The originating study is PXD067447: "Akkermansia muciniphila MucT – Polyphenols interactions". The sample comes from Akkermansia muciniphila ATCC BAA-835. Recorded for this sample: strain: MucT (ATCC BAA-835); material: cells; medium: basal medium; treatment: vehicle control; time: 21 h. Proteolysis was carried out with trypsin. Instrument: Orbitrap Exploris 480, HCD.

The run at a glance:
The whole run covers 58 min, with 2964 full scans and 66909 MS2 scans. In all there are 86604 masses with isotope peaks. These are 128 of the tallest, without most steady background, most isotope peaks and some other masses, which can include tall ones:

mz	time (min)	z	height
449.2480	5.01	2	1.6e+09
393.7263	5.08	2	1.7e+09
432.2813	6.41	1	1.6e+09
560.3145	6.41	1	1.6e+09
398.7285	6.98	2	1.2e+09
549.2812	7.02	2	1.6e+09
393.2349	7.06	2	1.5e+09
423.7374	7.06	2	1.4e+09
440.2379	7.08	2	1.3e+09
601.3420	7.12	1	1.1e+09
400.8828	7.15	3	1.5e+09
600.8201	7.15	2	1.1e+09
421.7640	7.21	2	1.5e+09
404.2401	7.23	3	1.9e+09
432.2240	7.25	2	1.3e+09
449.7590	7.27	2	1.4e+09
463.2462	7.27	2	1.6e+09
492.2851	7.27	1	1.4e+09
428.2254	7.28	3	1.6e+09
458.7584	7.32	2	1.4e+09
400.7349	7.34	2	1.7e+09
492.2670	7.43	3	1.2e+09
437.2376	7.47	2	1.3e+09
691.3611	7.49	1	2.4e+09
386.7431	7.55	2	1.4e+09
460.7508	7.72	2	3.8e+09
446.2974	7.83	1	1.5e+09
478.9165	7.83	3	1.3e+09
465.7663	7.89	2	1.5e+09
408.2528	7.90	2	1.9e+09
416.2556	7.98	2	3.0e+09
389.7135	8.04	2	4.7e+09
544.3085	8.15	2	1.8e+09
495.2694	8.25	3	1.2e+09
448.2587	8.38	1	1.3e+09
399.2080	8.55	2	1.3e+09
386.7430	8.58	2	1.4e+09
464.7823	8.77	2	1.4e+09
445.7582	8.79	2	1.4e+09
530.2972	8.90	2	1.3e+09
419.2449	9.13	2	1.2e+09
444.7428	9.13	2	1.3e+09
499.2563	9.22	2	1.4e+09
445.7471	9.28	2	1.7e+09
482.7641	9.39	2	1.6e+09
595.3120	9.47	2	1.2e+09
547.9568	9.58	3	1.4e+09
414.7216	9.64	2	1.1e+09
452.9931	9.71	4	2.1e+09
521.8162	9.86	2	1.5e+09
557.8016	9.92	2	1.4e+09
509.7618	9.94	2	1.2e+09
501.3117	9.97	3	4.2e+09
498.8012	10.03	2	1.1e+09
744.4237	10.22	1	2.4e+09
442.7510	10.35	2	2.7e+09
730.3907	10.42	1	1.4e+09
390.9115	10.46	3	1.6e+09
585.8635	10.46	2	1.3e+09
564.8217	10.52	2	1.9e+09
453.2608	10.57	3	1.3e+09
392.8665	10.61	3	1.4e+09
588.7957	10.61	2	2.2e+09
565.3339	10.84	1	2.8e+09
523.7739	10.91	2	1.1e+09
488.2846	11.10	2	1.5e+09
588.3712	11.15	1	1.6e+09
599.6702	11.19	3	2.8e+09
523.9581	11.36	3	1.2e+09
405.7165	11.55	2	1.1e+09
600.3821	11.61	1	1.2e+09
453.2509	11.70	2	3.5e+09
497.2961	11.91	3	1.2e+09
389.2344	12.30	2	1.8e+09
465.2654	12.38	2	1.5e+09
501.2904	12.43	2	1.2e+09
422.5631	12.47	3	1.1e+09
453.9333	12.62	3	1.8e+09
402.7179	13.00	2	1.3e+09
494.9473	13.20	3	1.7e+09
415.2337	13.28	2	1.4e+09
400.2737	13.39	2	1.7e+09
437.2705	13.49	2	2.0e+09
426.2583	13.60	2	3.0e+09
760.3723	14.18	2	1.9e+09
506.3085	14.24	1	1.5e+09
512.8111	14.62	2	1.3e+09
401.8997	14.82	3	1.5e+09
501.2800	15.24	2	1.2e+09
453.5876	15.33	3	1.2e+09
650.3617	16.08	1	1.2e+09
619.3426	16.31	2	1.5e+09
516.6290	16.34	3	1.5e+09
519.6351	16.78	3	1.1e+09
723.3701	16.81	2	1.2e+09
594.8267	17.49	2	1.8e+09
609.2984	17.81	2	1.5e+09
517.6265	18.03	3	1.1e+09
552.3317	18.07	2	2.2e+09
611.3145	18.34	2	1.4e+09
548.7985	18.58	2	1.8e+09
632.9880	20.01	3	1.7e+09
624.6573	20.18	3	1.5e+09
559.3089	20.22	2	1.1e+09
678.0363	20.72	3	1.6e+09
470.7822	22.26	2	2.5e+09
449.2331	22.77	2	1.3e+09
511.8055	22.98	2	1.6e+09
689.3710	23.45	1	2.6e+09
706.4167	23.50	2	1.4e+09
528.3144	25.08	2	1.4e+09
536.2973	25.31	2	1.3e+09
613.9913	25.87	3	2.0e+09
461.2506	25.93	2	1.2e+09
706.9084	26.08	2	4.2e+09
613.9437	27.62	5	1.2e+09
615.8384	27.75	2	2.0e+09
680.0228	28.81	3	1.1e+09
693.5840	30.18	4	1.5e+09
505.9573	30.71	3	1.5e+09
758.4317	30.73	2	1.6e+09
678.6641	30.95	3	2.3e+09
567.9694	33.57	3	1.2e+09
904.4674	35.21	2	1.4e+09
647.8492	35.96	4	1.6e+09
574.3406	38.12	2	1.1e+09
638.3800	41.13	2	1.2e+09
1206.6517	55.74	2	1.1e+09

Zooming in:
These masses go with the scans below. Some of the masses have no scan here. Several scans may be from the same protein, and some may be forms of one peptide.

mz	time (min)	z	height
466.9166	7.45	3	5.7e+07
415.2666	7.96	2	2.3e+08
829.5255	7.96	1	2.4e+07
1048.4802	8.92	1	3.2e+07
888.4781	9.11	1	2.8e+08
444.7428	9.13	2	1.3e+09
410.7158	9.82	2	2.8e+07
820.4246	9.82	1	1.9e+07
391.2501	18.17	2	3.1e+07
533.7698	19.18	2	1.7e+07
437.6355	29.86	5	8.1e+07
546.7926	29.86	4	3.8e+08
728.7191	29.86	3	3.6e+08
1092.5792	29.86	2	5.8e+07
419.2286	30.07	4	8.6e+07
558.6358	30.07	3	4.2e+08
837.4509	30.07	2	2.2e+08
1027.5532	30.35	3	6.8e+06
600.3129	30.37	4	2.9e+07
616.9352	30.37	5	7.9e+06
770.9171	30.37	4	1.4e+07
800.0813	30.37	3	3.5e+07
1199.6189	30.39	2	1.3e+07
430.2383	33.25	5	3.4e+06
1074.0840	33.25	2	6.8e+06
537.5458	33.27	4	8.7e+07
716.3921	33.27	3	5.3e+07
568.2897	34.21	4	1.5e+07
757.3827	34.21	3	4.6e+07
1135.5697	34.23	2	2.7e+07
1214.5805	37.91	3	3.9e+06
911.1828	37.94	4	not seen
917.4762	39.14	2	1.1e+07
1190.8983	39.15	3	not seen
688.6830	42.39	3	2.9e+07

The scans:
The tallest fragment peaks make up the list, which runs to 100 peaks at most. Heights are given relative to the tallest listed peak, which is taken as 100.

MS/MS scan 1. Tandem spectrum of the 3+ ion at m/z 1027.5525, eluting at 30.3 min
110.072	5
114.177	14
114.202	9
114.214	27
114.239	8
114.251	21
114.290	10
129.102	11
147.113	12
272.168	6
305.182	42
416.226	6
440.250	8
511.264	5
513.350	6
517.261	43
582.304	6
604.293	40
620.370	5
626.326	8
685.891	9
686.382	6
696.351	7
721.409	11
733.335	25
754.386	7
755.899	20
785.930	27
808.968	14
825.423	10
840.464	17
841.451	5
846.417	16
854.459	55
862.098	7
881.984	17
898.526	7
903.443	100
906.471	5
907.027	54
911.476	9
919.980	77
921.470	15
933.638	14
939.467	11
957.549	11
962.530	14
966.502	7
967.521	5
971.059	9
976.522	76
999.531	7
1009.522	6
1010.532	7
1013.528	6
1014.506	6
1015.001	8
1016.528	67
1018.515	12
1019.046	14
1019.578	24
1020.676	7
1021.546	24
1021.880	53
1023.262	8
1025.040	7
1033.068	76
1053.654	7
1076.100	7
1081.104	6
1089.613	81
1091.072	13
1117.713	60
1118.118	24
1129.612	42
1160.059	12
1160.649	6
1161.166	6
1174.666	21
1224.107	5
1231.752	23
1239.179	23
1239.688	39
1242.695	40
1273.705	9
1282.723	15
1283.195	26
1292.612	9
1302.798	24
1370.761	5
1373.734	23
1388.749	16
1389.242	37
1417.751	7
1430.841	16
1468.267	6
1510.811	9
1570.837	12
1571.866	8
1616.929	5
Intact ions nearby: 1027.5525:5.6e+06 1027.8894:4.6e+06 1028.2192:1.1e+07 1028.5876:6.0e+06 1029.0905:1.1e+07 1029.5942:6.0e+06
Ranked matches:
1. IASAIARKNKWMAEHMLLLGIESPDGTK	99%
Annotated peaks:
Imm-H 110.072
y_1-H2O 129.102
y_1 147.113
y_3 305.182
y_5 517.261
y_6 604.293
b_11++ 620.370
b_12++ 685.891
b_13++ 721.409
y_7 733.335
y_14++ 755.899
b_14++ 785.930
y_8 846.417
b_15++ 854.459
y_9 903.443
b_16-NH3++ 911.476
b_16++ 919.980
y_17++ 921.470
b_17-H2O++ 967.521
b_17++ 976.522
y_18++ 1014.506
y_18++ iso1 1015.001
y_10 1016.528
parent-H2O+++ 1021.546
parent-NH3+++ 1021.880
b_18++ 1033.068
b_10 1053.654
b_19-NH3++ 1081.104
b_19++ 1089.613
b_20++ 1118.118
y_11 1129.612
b_21++ 1174.666
b_22++ 1239.179
b_22++ iso1 1239.688
y_12 1242.695
b_12 1370.761
y_13 1373.734
b_25++ 1388.749
b_25++ iso1 1389.242

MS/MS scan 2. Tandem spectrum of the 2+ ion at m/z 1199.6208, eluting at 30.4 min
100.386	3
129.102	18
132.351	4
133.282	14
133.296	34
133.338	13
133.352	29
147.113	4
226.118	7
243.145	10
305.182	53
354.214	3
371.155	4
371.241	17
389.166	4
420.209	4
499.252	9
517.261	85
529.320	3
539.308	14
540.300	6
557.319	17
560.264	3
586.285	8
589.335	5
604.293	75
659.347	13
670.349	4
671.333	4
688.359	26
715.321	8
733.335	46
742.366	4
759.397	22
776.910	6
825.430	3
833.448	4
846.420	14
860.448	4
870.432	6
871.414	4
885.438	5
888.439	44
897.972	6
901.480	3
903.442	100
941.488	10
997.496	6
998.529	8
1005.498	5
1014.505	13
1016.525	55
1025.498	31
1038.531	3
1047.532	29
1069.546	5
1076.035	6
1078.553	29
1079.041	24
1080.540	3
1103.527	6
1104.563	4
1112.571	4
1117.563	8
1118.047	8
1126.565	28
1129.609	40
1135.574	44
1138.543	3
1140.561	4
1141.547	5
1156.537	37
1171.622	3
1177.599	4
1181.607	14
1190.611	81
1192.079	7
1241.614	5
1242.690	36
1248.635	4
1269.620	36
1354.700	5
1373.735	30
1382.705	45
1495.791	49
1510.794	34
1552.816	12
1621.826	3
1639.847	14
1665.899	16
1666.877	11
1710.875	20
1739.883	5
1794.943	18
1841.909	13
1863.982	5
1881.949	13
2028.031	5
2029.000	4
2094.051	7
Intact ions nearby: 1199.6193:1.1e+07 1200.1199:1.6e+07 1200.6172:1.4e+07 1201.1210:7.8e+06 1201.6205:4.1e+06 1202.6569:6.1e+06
Against scan 1, the neutral mass is about 682.41 Da lighter. Shared peaks include scan 1's y_7, y_8, y_9, y_10, y_11, y_12, y_13 and y_18++. Shifted by that mass, divided by the ion's charge: scan 1's b_10 to 371.241 (b_3 here), b_12 to 688.359 (b_5 here), b_20++ to 776.910 (b_13++ here), b_21++ to 833.448 (b_14++ here), b_22++ to 897.972 (b_15++ here).
Ranked matches:
1. KNKWMAEHMLLLGIESPDGTK	99%
Annotated peaks:
y_1-H2O 129.102
y_1 147.113
b_2-NH3 226.118
b_2 243.145
y_3 305.182
b_3-NH3 354.214
internal PDGT 371.155
b_3 371.241
internal WMA 389.166
y_4 420.209
y_5-H2O 499.252
y_5 517.261
b_4-H2O 539.308
b_4 557.319
internal NKWM 560.264
y_6-H2O 586.285
y_6 604.293
b_5-H2O 670.349
b_5-NH3 671.333
b_5 688.359
y_7-H2O 715.321
y_7 733.335
b_6-NH3 742.366
b_6 759.397
b_13++ 776.910
b_14++ 833.448
y_8 846.420
a_7 860.448
b_7-H2O 870.432
b_7-NH3 871.414
y_9-H2O 885.438
b_7 888.439
b_15++ 897.972
y_9 903.442
b_16++ 941.488
y_18-H2O++ 1005.498
y_18++ 1014.505
y_10 1016.525
b_8 1025.498
b_18-H2O++ 1038.531
b_18++ 1047.532
y_19-H2O++ 1069.546
b_19++ 1076.035
y_19++ 1078.553
b_20-H2O++ 1117.563
b_20-NH3++ 1118.047
b_20++ 1126.565
y_11 1129.609
y_20++ 1135.574
b_9 1156.537
parent-H2O++ 1190.611
y_12 1242.690
b_10 1269.620
y_13 1373.735
b_11 1382.705
b_12 1495.791
y_14 1510.794
b_13 1552.816
y_15-H2O 1621.826
y_15 1639.847
b_14 1665.899
y_16 1710.875
b_15 1794.943
y_17 1841.909
b_18 2094.051

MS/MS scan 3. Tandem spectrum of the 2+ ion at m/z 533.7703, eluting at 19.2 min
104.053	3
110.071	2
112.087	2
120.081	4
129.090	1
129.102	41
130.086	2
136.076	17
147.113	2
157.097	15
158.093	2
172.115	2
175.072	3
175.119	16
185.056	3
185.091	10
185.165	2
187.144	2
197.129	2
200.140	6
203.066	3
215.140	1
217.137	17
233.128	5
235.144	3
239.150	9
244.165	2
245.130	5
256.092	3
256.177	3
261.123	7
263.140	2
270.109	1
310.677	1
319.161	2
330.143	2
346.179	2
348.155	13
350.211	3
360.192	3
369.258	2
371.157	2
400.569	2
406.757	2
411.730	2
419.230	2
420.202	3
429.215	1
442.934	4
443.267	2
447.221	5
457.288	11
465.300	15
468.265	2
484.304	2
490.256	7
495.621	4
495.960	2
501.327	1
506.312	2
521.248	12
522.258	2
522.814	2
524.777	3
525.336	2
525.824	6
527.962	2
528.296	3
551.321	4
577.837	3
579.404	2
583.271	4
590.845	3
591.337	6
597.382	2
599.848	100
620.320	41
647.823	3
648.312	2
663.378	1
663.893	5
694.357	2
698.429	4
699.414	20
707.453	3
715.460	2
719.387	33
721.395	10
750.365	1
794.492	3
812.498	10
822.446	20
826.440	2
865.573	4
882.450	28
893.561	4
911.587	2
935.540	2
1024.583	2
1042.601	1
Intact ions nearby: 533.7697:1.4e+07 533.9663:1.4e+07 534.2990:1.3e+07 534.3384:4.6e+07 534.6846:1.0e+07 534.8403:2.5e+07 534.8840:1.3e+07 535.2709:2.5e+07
Ranked matches:
1. SPYVVTNMR	99%
Annotated peaks:
Imm-M 104.053
Imm-R-NH3 112.087
Imm-Y 136.076
a_2 157.097
y_1-NH3 158.093
y_1 175.119
b_2 185.091
b_3-H2O 330.143
b_3 348.155
y_6++ 360.192
a_4 419.230
y_3 420.202
b_4-H2O 429.215
b_4 447.221
y_8++ 490.256
y_4 521.248
y_5 620.320
y_6 719.387
y_7 882.450

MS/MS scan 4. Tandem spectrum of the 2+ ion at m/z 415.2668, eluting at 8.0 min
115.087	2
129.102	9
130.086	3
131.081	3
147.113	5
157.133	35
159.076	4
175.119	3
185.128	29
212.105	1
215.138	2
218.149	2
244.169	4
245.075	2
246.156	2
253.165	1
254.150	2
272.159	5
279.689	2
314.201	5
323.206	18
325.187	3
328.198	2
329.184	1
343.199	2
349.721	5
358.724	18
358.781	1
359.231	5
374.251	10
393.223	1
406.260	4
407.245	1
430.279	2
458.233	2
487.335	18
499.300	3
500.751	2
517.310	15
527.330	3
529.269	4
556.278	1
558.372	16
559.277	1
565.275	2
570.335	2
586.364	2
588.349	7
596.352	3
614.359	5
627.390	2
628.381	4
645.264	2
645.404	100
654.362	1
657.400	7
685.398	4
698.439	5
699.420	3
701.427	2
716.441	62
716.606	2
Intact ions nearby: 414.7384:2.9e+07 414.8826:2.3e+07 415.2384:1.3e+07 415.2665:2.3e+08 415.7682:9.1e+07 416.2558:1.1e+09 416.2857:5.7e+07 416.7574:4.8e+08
Ranked matches:
1. IASAIARK	99%
Annotated peaks:
y_1-H2O 129.102
y_1-NH3 130.086
internal AS-CO 131.081
y_1 147.113
a_2 157.133
internal AS 159.076
b_2 185.128
y_4++ 244.169
b_3-H2O 254.150
b_3 272.159
y_5++ 279.689
y_6-H2O++ 314.201
y_6++ 323.206
b_4-H2O 325.187
b_4 343.199
y_7-H2O++ 349.721
y_7++ 358.724
y_3 374.251
parent-H2O++ 406.260
y_4 487.335
y_5 558.372
y_6-H2O 627.390
y_6-NH3 628.381
y_6 645.404
y_7-NH3 699.420
y_7 716.441

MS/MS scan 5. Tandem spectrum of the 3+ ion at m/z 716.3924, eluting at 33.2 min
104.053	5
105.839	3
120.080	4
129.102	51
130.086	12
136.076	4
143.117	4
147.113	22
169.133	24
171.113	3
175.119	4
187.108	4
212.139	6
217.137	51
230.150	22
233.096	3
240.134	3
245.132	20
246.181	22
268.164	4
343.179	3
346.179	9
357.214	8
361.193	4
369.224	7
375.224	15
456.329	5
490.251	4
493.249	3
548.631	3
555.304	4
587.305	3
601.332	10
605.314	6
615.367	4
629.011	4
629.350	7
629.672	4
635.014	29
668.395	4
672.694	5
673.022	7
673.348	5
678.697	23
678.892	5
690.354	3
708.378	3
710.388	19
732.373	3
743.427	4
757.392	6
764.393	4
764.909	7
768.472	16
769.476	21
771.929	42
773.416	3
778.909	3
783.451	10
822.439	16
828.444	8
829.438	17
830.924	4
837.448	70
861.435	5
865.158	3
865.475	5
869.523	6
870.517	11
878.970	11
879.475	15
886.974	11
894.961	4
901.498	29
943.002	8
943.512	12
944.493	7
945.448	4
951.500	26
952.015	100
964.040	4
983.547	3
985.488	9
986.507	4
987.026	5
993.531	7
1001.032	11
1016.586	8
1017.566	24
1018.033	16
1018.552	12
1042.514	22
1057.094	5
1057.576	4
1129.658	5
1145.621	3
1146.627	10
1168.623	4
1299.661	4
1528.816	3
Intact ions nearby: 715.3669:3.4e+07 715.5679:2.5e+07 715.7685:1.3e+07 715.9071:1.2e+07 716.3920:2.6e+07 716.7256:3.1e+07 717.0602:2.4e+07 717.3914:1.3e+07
Ranked matches:
1. IMTKMGEQVLKRLEDEVK	99%
Annotated peaks:
Imm-M 104.053
y_1-H2O 129.102
y_1-NH3 130.086
y_1 147.113
internal TK-H2O 212.139
a_2 217.137
internal TK 230.150
internal MT 233.096
b_2 245.132
y_2 246.181
internal MTK-H2O 343.179
b_3 346.179
y_3-H2O 357.214
internal MTK 361.193
y_3 375.224
y_4 490.251
b_5-H2O 587.305
y_15+++ 601.332
b_5 605.314
y_16+++ 635.014
y_17+++ 678.697
y_11++ 678.892
parent-H2O+++ 710.388
y_6 732.373
y_13++ 771.929
y_14-H2O++ 828.444
y_14++ 837.448
b_15++ 886.974
y_15++ 901.498
y_16-NH3++ 943.512
b_16++ 951.500
y_16++ 952.015
b_17++ 1001.032
y_9 1129.658
Probably mixed in: KITIPDPNNIGPMTTWPPR, 3+, precursor 716.71. Ions: y_1 175.119, y_3 369.224, y_4 555.304, b_6 668.395, y_8 985.488, b_9 993.531, y_9 1042.514

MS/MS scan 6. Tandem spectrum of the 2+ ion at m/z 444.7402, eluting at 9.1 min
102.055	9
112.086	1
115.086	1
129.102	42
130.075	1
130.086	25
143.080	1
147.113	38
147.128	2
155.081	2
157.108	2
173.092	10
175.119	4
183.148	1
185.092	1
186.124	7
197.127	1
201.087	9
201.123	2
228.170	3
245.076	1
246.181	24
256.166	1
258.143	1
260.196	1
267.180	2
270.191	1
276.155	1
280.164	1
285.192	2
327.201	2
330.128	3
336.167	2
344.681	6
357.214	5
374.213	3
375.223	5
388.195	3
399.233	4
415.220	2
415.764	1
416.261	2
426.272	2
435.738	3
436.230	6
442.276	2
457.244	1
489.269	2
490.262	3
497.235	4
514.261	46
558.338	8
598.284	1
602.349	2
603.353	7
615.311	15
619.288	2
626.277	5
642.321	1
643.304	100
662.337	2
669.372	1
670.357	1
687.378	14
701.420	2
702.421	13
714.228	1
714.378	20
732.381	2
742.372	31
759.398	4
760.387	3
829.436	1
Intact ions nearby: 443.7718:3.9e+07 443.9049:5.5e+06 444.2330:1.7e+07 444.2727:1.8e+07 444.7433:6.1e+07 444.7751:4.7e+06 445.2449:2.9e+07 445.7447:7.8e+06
Compared with scan 5, the neutral mass is about 1258.69 Da lighter. Recurring here: scan 5's y_1, y_2, y_3 and y_6.
Ranked matches:
1. RLEDEVK	90%
Annotated peaks:
Imm-E 102.055
Imm-R-NH3 112.086
y_1-H2O 129.102
y_1-NH3 130.086
y_1 147.113
y_2-H2O 228.170
internal ED 245.076
y_2 246.181
b_2 270.191
y_3-H2O 357.214
y_3 375.223
b_3 399.233
parent-H2O++ 435.738
parent-NH3++ 436.230
b_4-NH3 497.235
b_4 514.261
a_5 615.311
y_5 619.288
b_5-NH3 626.277
b_5 643.304
a_6 714.378
y_6 732.381
b_6 742.372
Probably mixed in: GKVLNVEK, 2+, precursor 443.77. Ions: b_2 186.124, y_2 276.155, b_3 285.192, y_4 489.269, y_5 602.349, y_6 701.420

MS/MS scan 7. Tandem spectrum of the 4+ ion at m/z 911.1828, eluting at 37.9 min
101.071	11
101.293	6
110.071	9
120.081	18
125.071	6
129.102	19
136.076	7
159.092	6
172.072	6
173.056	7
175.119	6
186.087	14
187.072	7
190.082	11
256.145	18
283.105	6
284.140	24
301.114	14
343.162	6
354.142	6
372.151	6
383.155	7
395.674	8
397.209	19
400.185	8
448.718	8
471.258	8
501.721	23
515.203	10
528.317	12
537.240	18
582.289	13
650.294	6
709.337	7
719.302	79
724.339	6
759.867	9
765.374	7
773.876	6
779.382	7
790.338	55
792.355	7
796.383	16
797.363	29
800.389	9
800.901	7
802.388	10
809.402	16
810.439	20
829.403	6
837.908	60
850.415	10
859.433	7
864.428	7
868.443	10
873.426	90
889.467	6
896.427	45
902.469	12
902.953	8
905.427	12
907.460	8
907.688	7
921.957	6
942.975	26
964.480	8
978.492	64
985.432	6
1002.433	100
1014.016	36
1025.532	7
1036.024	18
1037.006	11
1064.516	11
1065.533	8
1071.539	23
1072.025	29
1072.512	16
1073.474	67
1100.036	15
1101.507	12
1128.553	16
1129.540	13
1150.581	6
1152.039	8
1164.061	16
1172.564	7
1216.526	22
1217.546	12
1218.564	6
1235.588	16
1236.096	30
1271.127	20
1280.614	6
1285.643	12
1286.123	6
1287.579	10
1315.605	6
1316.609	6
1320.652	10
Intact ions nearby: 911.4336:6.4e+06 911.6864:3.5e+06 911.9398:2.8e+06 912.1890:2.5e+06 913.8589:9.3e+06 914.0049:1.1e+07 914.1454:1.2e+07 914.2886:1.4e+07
Ranked matches:
1. RDGYGTFVPC(pam)LHTVGAPLADGQVDVPWPCNEEK	65%
2. something unlisted	35%
Annotated peaks:
Imm-Q 101.071
Imm-H 110.071
Imm-F 120.081
y_1-H2O 129.102
Imm-Y 136.076
Imm-W 159.092
internal DG 173.056
internal GQ 186.087
internal AD 187.072
internal PW-CO 256.145
internal PW 284.140
internal DGQ 301.114
internal QVD 343.162
internal ADGQ 372.151
internal PLAD 397.209
internal DGQV 400.185
b_8++ 448.718
y_8++ 501.721
internal PLADGQ 582.289
b_6 650.294
b_12++ 709.337
y_6 719.302
b_13++ 759.867
b_7 797.363
b_14-H2O++ 800.389
b_14++ 809.402
b_15-NH3++ 829.403
b_15++ 837.908
b_16-H2O++ 864.428
b_16++ 873.426
b_8 896.427
b_17++ 921.957
b_18++ 978.492
y_8 1002.433
b_19++ 1014.016
b_20++ 1071.539
b_21++ 1100.036
y_9 1101.507
b_22++ 1164.061
y_22-H2O++ 1172.564
y_10 1216.526
b_24++ 1271.127
b_11 1280.614
y_11 1315.605
y_24-NH3++ 1316.609
b_25++ 1320.652

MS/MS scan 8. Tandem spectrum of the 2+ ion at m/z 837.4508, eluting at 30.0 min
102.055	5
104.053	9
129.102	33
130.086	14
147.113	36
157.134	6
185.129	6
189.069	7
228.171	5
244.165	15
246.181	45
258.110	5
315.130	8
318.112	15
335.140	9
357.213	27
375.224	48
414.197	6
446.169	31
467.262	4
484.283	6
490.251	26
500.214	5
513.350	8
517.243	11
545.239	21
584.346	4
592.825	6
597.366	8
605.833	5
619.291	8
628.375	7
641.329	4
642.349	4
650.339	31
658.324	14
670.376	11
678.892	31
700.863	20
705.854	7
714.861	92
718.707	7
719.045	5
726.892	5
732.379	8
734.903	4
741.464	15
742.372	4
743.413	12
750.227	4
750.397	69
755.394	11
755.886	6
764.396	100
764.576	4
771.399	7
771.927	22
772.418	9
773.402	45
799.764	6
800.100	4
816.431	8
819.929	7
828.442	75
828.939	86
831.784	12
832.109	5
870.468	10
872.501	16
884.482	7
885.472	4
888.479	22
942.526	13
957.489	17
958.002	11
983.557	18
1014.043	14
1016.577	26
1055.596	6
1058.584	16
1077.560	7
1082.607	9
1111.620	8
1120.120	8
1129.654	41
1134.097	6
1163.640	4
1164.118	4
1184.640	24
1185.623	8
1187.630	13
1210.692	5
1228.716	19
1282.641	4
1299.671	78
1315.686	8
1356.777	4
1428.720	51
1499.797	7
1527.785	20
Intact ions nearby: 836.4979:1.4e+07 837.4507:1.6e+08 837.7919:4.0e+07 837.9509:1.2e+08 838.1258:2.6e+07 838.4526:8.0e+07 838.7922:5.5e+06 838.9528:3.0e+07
Relative to scan 5, this peptide measures about 473.27 Da lighter. The peaks in common include that scan's y_1, y_2, y_3, y_4, y_6, y_9, y_11++ and y_13++. Shifted by that mass, divided by the ion's charge: that scan's b_15++ to 650.339 (b_11++ here), b_16++ to 714.861 (b_12++ here), b_17++ to 764.396 (b_13++ here).
Ranked matches:
1. MGEQVLKRLEDEVK	99%
Annotated peaks:
Imm-E 102.055
Imm-M 104.053
y_1-H2O 129.102
y_1-NH3 130.086
y_1 147.113
b_2 189.069
y_2-H2O 228.171
y_2 246.181
internal EQ 258.110
internal GEQ 315.130
b_3 318.112
y_3-H2O 357.213
y_3 375.224
internal GEQV 414.197
b_4 446.169
y_4 490.251
a_5 517.243
b_5 545.239
b_10++ 592.825
y_5 619.291
b_11-H2O++ 641.329
b_11++ 650.339
b_6 658.324
y_11-NH3++ 670.376
y_11++ 678.892
b_12-H2O++ 705.854
b_12++ 714.861
y_6 732.379
y_12-NH3++ 734.903
y_12++ 743.413
b_13-H2O++ 755.394
b_13-NH3++ 755.886
b_13++ 764.396
y_13++ 771.927
parent-H2O++ 828.442
parent-NH3++ 828.939
y_7-H2O 870.468
y_7 888.479
b_8 942.526
y_8 1016.577
b_9 1055.596
y_9 1129.654
b_10 1184.640
y_10 1228.716
b_11-NH3 1282.641
b_11 1299.671
y_11 1356.777
b_12 1428.720
a_13 1499.797
b_13 1527.785
Probably mixed in: LAGNKIGKEGNLQEWMIDRIPK, 3+, precursor 837.46. Ions: b_2 185.129, y_2 244.165, y_4 513.350, y_5 628.375, y_6 741.464, y_7 872.501, y_8 1058.584, y_9 1187.630, y_10 1315.686

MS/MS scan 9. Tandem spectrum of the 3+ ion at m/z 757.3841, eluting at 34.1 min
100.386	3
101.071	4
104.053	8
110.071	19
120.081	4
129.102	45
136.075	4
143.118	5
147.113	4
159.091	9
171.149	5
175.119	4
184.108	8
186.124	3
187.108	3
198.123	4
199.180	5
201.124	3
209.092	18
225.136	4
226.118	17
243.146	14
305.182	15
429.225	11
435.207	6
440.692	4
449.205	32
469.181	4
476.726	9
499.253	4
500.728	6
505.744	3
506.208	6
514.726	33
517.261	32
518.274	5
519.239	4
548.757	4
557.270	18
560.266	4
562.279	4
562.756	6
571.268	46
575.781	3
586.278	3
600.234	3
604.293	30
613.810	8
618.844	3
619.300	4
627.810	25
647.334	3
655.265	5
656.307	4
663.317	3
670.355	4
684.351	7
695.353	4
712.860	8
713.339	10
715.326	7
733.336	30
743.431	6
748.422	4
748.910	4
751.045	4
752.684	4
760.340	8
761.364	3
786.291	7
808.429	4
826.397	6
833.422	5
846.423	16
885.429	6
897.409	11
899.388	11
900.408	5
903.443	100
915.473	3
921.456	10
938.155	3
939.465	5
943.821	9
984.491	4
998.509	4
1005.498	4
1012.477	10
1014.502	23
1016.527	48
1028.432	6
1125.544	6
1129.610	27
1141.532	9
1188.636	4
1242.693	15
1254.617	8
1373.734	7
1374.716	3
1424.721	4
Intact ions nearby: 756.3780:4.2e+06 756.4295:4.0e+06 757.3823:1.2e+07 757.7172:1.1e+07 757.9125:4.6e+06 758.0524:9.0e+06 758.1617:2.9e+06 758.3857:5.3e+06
Against scan 2, the neutral mass is about 128.10 Da lighter. The peaks in common include that scan's y_7, y_8, y_9, y_10, y_11, y_12, y_13 and y_18++. Moved by the same mass: that scan's b_3 to 243.146 (b_2 here), b_4 to 429.225 (b_3 here), b_5 to 560.266 (b_4 here), b_7 to 760.340 (b_6 here), b_8 to 897.409 (b_7 here).
Ranked matches:
1. NKWMAEHMLLLGIESPDGTK	99%
Annotated peaks:
Imm-M 104.053
Imm-H 110.071
y_1-H2O 129.102
y_1 147.113
Imm-W 159.091
b_2-H2O 225.136
b_2-NH3 226.118
b_2 243.146
y_3 305.182
b_3 429.225
b_7-NH3++ 440.692
b_7++ 449.205
y_5-H2O 499.253
b_8-NH3++ 506.208
b_8++ 514.726
y_5 517.261
b_4 560.266
b_9-NH3++ 562.756
b_9++ 571.268
y_6-H2O 586.278
y_6 604.293
b_10-NH3++ 619.300
b_10++ 627.810
b_11++ 684.351
b_12++ 712.860
y_7-H2O 715.326
y_7 733.336
b_6 760.340
y_8 846.423
y_9-H2O 885.429
b_7 897.409
y_9 903.443
y_17++ 921.456
y_10-H2O 998.509
y_18-H2O++ 1005.498
y_18++ 1014.502
y_10 1016.527
y_11 1129.610
b_9 1141.532
y_12 1242.693
b_10 1254.617
y_13 1373.734
b_12 1424.721

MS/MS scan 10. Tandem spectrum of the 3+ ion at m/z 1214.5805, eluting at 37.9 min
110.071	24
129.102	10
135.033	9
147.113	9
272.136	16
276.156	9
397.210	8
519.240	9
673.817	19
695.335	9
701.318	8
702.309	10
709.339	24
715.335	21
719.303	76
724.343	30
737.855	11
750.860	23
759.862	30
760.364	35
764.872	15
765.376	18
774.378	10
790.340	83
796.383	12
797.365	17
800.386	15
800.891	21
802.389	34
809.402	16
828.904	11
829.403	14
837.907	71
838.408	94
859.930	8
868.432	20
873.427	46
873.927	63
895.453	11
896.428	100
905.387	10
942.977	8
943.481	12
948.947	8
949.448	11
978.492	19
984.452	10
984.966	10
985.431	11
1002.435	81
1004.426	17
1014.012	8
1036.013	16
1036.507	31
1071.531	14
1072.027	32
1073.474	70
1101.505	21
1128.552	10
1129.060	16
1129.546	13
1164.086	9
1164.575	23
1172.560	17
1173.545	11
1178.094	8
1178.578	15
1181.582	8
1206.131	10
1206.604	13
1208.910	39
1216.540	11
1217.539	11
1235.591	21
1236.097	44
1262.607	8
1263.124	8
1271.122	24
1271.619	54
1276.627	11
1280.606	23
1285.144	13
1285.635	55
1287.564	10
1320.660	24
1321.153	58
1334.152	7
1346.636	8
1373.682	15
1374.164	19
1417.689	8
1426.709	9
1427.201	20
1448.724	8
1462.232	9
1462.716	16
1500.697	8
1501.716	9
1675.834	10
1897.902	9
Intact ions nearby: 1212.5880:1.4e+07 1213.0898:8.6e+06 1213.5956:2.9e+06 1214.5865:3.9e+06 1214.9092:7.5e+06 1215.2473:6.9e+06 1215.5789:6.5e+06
Ranked matches:
1. RDGYGTFVPC(pam)LHTVGAPLADGQVDVPWPCNEEK	70%
2. something unlisted	30%
Annotated peaks:
Imm-H 110.071
y_1-H2O 129.102
y_1 147.113
b_2 272.136
y_2 276.156
internal PLAD 397.210
y_4 519.240
b_12++ 709.339
y_6 719.303
b_13-H2O++ 750.860
b_13++ 759.862
b_13++ iso1 760.364
b_7 797.365
b_14-H2O++ 800.386
b_14-NH3++ 800.891
b_14++ 809.402
b_15-H2O++ 828.904
b_15-NH3++ 829.403
b_15++ 837.907
b_15++ iso1 838.408
a_8 868.432
b_16++ 873.427
b_16++ iso1 873.927
b_8 896.428
y_7 905.387
y_17++ 948.947
y_17++ iso1 949.448
b_18++ 978.492
y_18++ 984.452
y_8 1002.435
b_19++ 1014.012
b_20++ 1071.531
b_20++ iso1 1072.027
y_9 1101.505
b_22++ 1164.086
y_22-H2O++ 1172.560
y_22++ 1181.582
parent-NH3+++ 1208.910
y_10 1216.540
y_10 iso1 1217.539
b_11-H2O 1262.607
b_24++ 1271.122
b_24++ iso1 1271.619
b_11 1280.606
b_25++ 1320.660
b_25++ iso1 1321.153
b_12 1417.689
b_27++ 1462.232
y_13 1500.697
b_13-NH3 1501.716

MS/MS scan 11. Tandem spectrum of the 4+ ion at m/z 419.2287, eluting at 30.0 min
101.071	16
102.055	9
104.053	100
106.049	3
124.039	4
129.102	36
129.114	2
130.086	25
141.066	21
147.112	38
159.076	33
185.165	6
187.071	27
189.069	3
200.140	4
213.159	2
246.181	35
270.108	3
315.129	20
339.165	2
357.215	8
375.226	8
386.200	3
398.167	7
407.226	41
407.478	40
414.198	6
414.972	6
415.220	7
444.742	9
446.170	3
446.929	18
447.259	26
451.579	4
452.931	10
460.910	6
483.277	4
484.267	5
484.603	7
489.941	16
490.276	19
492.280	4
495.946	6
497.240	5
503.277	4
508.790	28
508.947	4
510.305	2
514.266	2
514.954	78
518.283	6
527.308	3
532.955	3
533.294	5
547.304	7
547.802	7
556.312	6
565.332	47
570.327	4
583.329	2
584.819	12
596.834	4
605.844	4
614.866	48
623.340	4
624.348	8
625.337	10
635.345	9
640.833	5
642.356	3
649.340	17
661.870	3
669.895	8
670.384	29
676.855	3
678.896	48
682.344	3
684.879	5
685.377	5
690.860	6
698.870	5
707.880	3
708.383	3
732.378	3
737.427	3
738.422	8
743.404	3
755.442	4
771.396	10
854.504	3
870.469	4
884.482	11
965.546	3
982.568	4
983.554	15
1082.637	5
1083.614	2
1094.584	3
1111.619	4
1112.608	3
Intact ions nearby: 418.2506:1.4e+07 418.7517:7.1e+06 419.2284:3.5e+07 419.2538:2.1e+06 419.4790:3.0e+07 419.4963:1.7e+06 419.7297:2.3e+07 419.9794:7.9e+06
The same neutral mass as scan 8, at another charge and at about the same time. Recurring here: that scan's b_2, b_4, y_1, y_2, y_3, y_6 and y_11++.
Ranked matches:
1. MGEQVLKRLEDEVK	99%
Annotated peaks:
Imm-Q 101.071
Imm-E 102.055
Imm-M 104.053
y_1-H2O 129.102
Imm-R 129.114
y_1-NH3 130.086
y_1 147.112
internal GE-CO 159.076
internal VL-CO 185.165
internal GE 187.071
b_2 189.069
internal VL 213.159
y_2 246.181
internal GEQ 315.129
y_3-H2O 357.215
y_3 375.226
internal GEQV 414.198
parent-NH3++++ 414.972
parent-NH3++++ iso1 415.220
y_7++ 444.742
b_4 446.170
y_11+++ 452.931
y_12+++ 495.946
y_8++ 508.790
y_13+++ 514.954
y_9++ 565.332
y_10++ 614.866
y_11-H2O++ 669.895
y_11-NH3++ 670.384
y_11++ 678.896
y_6 732.378
y_7-H2O 870.469

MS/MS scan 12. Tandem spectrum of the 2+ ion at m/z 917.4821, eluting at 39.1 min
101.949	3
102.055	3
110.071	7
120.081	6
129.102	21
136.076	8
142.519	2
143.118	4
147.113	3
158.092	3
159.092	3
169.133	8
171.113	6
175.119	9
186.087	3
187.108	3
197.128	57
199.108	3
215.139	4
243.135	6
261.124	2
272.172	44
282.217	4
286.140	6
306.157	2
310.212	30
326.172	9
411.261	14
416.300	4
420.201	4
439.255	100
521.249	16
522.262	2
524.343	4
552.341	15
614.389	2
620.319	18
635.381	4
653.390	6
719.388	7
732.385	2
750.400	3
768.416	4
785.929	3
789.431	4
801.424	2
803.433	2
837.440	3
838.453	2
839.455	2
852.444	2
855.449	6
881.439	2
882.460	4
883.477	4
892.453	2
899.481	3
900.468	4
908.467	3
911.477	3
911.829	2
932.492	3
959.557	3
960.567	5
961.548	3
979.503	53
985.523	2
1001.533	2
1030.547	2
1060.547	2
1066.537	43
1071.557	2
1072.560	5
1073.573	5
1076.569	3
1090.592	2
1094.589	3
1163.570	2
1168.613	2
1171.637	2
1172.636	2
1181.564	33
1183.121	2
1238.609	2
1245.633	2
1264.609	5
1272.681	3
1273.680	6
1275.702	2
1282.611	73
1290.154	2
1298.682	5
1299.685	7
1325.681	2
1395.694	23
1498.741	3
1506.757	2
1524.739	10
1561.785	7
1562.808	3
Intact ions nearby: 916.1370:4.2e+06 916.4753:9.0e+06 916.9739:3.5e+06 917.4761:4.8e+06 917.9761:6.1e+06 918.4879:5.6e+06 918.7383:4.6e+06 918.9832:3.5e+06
Relative to scan 3, this peptide measures about 767.42 Da heavier. The peaks in common include that scan's y_1, y_3, y_4, y_5 and y_6.
Ranked matches:
1. (+26)-IGIEITDSPYVVTNMR	85%
2. something unlisted	15%
Annotated peaks:
Imm-E 102.055
Imm-Y 136.076
internal GI-CO 143.118
y_1-NH3 158.092
a_2 169.133
internal GI 171.113
y_1 175.119
b_2 197.128
internal IT 215.139
internal IE 243.135
internal PY 261.124
a_3 282.217
y_2 306.157
b_3 310.212
a_4 411.261
y_3 420.201
b_4 439.255
y_4 521.249
a_5 524.343
b_5 552.341
y_5 620.319
b_6-H2O 635.381
b_6 653.390
y_6 719.388
b_7-H2O 750.400
b_7 768.416
b_8-H2O 837.440
b_8 855.449
parent-H2O++ 908.467
y_8 979.503
y_9 1066.537
y_10 1181.564
y_11-H2O 1264.609
y_11 1282.611
y_12 1395.694
y_13 1524.739

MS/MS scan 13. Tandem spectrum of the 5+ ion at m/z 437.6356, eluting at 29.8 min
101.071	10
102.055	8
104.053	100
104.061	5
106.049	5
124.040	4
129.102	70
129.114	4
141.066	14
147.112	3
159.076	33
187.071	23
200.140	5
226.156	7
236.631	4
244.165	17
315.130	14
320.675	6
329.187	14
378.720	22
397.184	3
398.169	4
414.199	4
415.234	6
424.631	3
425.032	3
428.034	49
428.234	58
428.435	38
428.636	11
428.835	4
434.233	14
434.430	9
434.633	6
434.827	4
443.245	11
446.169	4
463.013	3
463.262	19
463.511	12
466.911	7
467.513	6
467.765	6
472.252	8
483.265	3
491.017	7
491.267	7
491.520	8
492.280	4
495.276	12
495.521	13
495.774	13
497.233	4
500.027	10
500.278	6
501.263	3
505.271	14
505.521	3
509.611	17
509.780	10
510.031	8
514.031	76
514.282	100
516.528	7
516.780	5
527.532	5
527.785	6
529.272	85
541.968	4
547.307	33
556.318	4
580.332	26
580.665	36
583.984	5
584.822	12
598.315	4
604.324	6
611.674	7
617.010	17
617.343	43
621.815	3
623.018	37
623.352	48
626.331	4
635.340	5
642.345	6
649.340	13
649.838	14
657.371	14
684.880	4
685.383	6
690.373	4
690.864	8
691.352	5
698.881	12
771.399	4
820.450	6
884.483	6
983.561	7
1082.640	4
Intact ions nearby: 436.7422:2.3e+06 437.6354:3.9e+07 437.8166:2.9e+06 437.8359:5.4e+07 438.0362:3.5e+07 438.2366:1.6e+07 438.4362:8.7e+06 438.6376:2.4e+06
Against scan 11, this peptide measures about 510.26 Da heavier. Shared peaks include scan 11's b_4 and y_1. Shifted by that mass, divided by the ion's charge: scan 11's y_9++ to 820.450 (y_15++ here), y_11+++ to 623.018 (y_17+++ here).
Ranked matches:
1. MGEQVLKRLEDEVKGGGNPK	99%
Annotated peaks:
Imm-Q 101.071
Imm-E 102.055
Imm-M 104.053
y_1-H2O 129.102
Imm-R 129.114
y_1 147.112
y_2-H2O 226.156
y_5++ 236.631
y_2 244.165
internal GEQ 315.130
y_7-NH3++ 320.675
y_7++ 329.187
y_8++ 378.720
internal GEQV 414.199
y_4 415.234
parent-NH3^5 434.233
parent-NH3^5 iso1 434.430
parent-NH3^5 iso2 434.633
y_9++ 443.245
b_4 446.169
y_13+++ 466.911
y_5 472.252
y_14+++ 509.611
y_6 529.272
y_15+++ 547.307
y_16+++ 580.332
y_16+++ iso1 580.665
y_12++ 621.815
y_17+++ 623.018
y_17+++ iso1 623.352
y_7 657.371
y_13-H2O++ 690.864
y_13-NH3++ 691.352
y_15++ 820.450

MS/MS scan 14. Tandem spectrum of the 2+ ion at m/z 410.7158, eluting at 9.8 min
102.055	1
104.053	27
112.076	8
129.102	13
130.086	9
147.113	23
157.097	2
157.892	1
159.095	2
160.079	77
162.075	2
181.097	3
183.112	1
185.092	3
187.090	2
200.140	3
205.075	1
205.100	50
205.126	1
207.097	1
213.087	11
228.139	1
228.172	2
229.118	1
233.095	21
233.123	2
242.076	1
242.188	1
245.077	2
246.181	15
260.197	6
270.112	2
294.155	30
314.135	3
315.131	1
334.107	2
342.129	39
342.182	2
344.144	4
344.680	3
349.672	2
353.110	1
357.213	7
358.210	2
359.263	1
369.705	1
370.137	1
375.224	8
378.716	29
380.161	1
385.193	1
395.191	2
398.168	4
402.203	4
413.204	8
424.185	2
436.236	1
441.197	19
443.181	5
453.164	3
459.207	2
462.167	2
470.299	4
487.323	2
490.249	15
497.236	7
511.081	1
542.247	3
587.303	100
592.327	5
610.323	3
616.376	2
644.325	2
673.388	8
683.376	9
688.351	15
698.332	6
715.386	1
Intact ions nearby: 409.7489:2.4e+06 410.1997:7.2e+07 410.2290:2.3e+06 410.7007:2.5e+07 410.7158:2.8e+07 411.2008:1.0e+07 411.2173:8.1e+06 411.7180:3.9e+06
Ranked matches:
1. M(ox)GEQVLK	90%
Annotated peaks:
Imm-E 102.055
Imm-M 104.053
y_1-H2O 129.102
y_1-NH3 130.086
y_1 147.113
y_2-H2O 242.188
y_2 260.197
b_3 334.107
y_3 359.263
parent-CH4SO++ 378.716
b_4-CH4SO 398.168
parent-NH3++ 402.203
b_4 462.167
y_4-NH3 470.299
y_4 487.323
b_5-CH4SO 497.236
b_6-CH4SO 610.323
y_6 673.388

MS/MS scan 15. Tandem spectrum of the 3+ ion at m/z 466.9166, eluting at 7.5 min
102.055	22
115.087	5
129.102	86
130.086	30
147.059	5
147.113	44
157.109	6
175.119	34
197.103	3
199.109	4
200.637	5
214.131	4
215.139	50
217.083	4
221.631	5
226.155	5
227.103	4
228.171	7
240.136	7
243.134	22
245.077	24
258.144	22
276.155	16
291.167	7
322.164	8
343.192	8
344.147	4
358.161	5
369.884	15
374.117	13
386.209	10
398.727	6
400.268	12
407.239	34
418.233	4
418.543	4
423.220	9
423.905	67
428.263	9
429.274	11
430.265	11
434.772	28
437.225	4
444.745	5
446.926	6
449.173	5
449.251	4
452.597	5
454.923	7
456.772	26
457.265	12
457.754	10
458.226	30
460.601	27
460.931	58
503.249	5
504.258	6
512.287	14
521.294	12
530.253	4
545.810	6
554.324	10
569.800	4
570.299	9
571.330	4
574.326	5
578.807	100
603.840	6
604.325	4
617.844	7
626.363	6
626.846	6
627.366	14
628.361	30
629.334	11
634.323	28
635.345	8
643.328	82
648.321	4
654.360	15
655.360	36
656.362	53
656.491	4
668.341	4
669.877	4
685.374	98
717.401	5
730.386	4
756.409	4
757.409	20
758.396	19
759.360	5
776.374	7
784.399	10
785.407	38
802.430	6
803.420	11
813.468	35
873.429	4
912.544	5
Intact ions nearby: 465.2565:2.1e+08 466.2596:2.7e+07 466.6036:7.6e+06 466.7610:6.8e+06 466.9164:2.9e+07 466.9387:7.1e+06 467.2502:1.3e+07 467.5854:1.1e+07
Ranked matches:
1. LEDEVKGGGNPKR	99%
Annotated peaks:
Imm-E 102.055
y_1-H2O 157.109
y_1 175.119
y_3++ 200.637
a_2 215.139
b_2 243.134
y_7++ 343.192
internal DEV 344.147
b_3 358.161
internal EDE 374.117
y_11+++ 386.209
y_8-NH3++ 398.727
y_3 400.268
y_8++ 407.239
y_9++ 456.772
y_10-H2O++ 512.287
y_10++ 521.294
y_11-H2O++ 569.800
y_11-NH3++ 570.299
y_5 571.330
y_11++ 578.807
y_12-H2O++ 634.323
y_12++ 643.328
y_7-NH3 668.341
y_7 685.374
y_8 813.468
y_9 912.544

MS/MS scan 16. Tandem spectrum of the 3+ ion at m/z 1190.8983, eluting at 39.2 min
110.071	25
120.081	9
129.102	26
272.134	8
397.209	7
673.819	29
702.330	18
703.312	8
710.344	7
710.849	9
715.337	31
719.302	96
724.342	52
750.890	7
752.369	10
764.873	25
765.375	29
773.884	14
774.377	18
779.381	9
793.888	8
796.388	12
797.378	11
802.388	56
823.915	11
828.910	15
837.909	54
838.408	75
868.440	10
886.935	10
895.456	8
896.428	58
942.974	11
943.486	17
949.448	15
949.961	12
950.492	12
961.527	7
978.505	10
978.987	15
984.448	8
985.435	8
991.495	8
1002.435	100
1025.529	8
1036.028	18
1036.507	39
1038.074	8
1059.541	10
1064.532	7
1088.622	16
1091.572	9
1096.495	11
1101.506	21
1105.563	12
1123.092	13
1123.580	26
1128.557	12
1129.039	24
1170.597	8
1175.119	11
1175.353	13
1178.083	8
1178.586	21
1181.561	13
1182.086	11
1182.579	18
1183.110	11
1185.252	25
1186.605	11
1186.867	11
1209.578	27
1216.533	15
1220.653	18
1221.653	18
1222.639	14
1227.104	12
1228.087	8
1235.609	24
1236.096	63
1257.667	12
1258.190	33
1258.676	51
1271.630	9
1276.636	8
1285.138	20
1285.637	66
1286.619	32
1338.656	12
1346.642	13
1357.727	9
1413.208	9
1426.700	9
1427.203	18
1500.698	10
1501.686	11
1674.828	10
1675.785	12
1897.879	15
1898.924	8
Ranked matches:
1. RDGYGTFVPCLHTVGAPLADGQVDVPWPCNEEK	99%
Annotated peaks:
Imm-H 110.071
Imm-F 120.081
y_1-H2O 129.102
b_2 272.134
internal PLAD 397.209
b_12++ 673.819
b_13-H2O++ 715.337
y_6 719.302
b_13++ 724.342
b_14-H2O++ 764.873
b_14-NH3++ 765.375
b_14++ 773.884
b_15-NH3++ 793.888
b_15++ 802.388
b_16-H2O++ 828.910
b_16++ 837.909
b_16++ iso1 838.408
a_8 868.440
b_8 896.428
b_18++ 942.974
b_19++ 978.505
y_18++ 984.448
y_8 1002.435
b_20++ 1036.028
b_21++ 1064.532
b_10 1096.495
y_9 1101.506
b_22++ 1128.557
b_23++ 1178.083
y_22++ 1181.561
b_11 1209.578
y_10 1216.533
b_24-NH3++ 1227.104
b_24++ 1235.609
b_25-NH3++ 1276.636
b_25++ 1285.138
b_12 1346.642
b_27++ 1426.700
b_27++ iso1 1427.203
y_13 1500.698
b_16 1674.828

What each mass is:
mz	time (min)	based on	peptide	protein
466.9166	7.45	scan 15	LEDEVKGGGNPKR	pckG
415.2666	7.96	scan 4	IASAIARK	pckG
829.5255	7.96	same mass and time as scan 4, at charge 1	IASAIARK	pckG
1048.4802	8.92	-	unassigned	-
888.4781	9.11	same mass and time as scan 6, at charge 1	RLEDEVK	pckG
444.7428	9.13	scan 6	RLEDEVK	pckG
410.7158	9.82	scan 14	M(ox)GEQVLK	pckG
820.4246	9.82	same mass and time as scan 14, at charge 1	M(ox)GEQVLK	pckG
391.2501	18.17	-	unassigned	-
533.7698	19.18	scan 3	SPYVVTNMR	pckG
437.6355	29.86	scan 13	MGEQVLKRLEDEVKGGGNPK	pckG
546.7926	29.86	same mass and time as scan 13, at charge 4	MGEQVLKRLEDEVKGGGNPK	pckG
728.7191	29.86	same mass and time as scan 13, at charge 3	MGEQVLKRLEDEVKGGGNPK	pckG
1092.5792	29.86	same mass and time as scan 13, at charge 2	MGEQVLKRLEDEVKGGGNPK	pckG
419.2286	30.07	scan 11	MGEQVLKRLEDEVK	pckG
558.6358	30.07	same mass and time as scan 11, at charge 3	MGEQVLKRLEDEVK	pckG
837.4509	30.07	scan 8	MGEQVLKRLEDEVK	pckG
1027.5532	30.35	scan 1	IASAIARKNKWMAEHMLLLGIESPDGTK	pckG
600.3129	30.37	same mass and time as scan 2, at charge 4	KNKWMAEHMLLLGIESPDGTK	pckG
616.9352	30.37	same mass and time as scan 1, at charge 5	IASAIARKNKWMAEHMLLLGIESPDGTK	pckG
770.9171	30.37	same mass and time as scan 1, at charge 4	IASAIARKNKWMAEHMLLLGIESPDGTK	pckG
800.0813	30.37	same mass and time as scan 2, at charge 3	KNKWMAEHMLLLGIESPDGTK	pckG
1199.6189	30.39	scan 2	KNKWMAEHMLLLGIESPDGTK	pckG
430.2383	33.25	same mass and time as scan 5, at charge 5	IMTKMGEQVLKRLEDEVK	pckG
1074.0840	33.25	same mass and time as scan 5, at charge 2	IMTKMGEQVLKRLEDEVK	pckG
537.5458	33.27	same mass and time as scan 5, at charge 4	IMTKMGEQVLKRLEDEVK	pckG
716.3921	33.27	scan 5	IMTKMGEQVLKRLEDEVK	pckG
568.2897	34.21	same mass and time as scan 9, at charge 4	NKWMAEHMLLLGIESPDGTK	pckG
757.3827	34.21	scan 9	NKWMAEHMLLLGIESPDGTK	pckG
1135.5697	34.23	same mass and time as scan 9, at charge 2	NKWMAEHMLLLGIESPDGTK	pckG
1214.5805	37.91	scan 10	RDGYGTFVPC(pam)LHTVGAPLADGQVDVPWPCNEEK (uncertain)	pckG, if the peptide is right
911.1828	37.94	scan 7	RDGYGTFVPC(pam)LHTVGAPLADGQVDVPWPCNEEK (uncertain)	pckG, if the peptide is right
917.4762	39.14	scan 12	(+26)-IGIEITDSPYVVTNMR	pckG
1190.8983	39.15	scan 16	RDGYGTFVPCLHTVGAPLADGQVDVPWPCNEEK	pckG
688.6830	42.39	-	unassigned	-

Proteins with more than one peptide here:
- Scans 1, 2, 3, 4, 5, 6, 8, 9, 11, 12, 13, 14, 15 and 16: 13 peptides of Phosphoenolpyruvate carboxykinase [GTP] (pckG, B2URF0). These scans cover residues 131-203 and 236-263 of its 608 residues. Scans 7 and 10 may belong here too.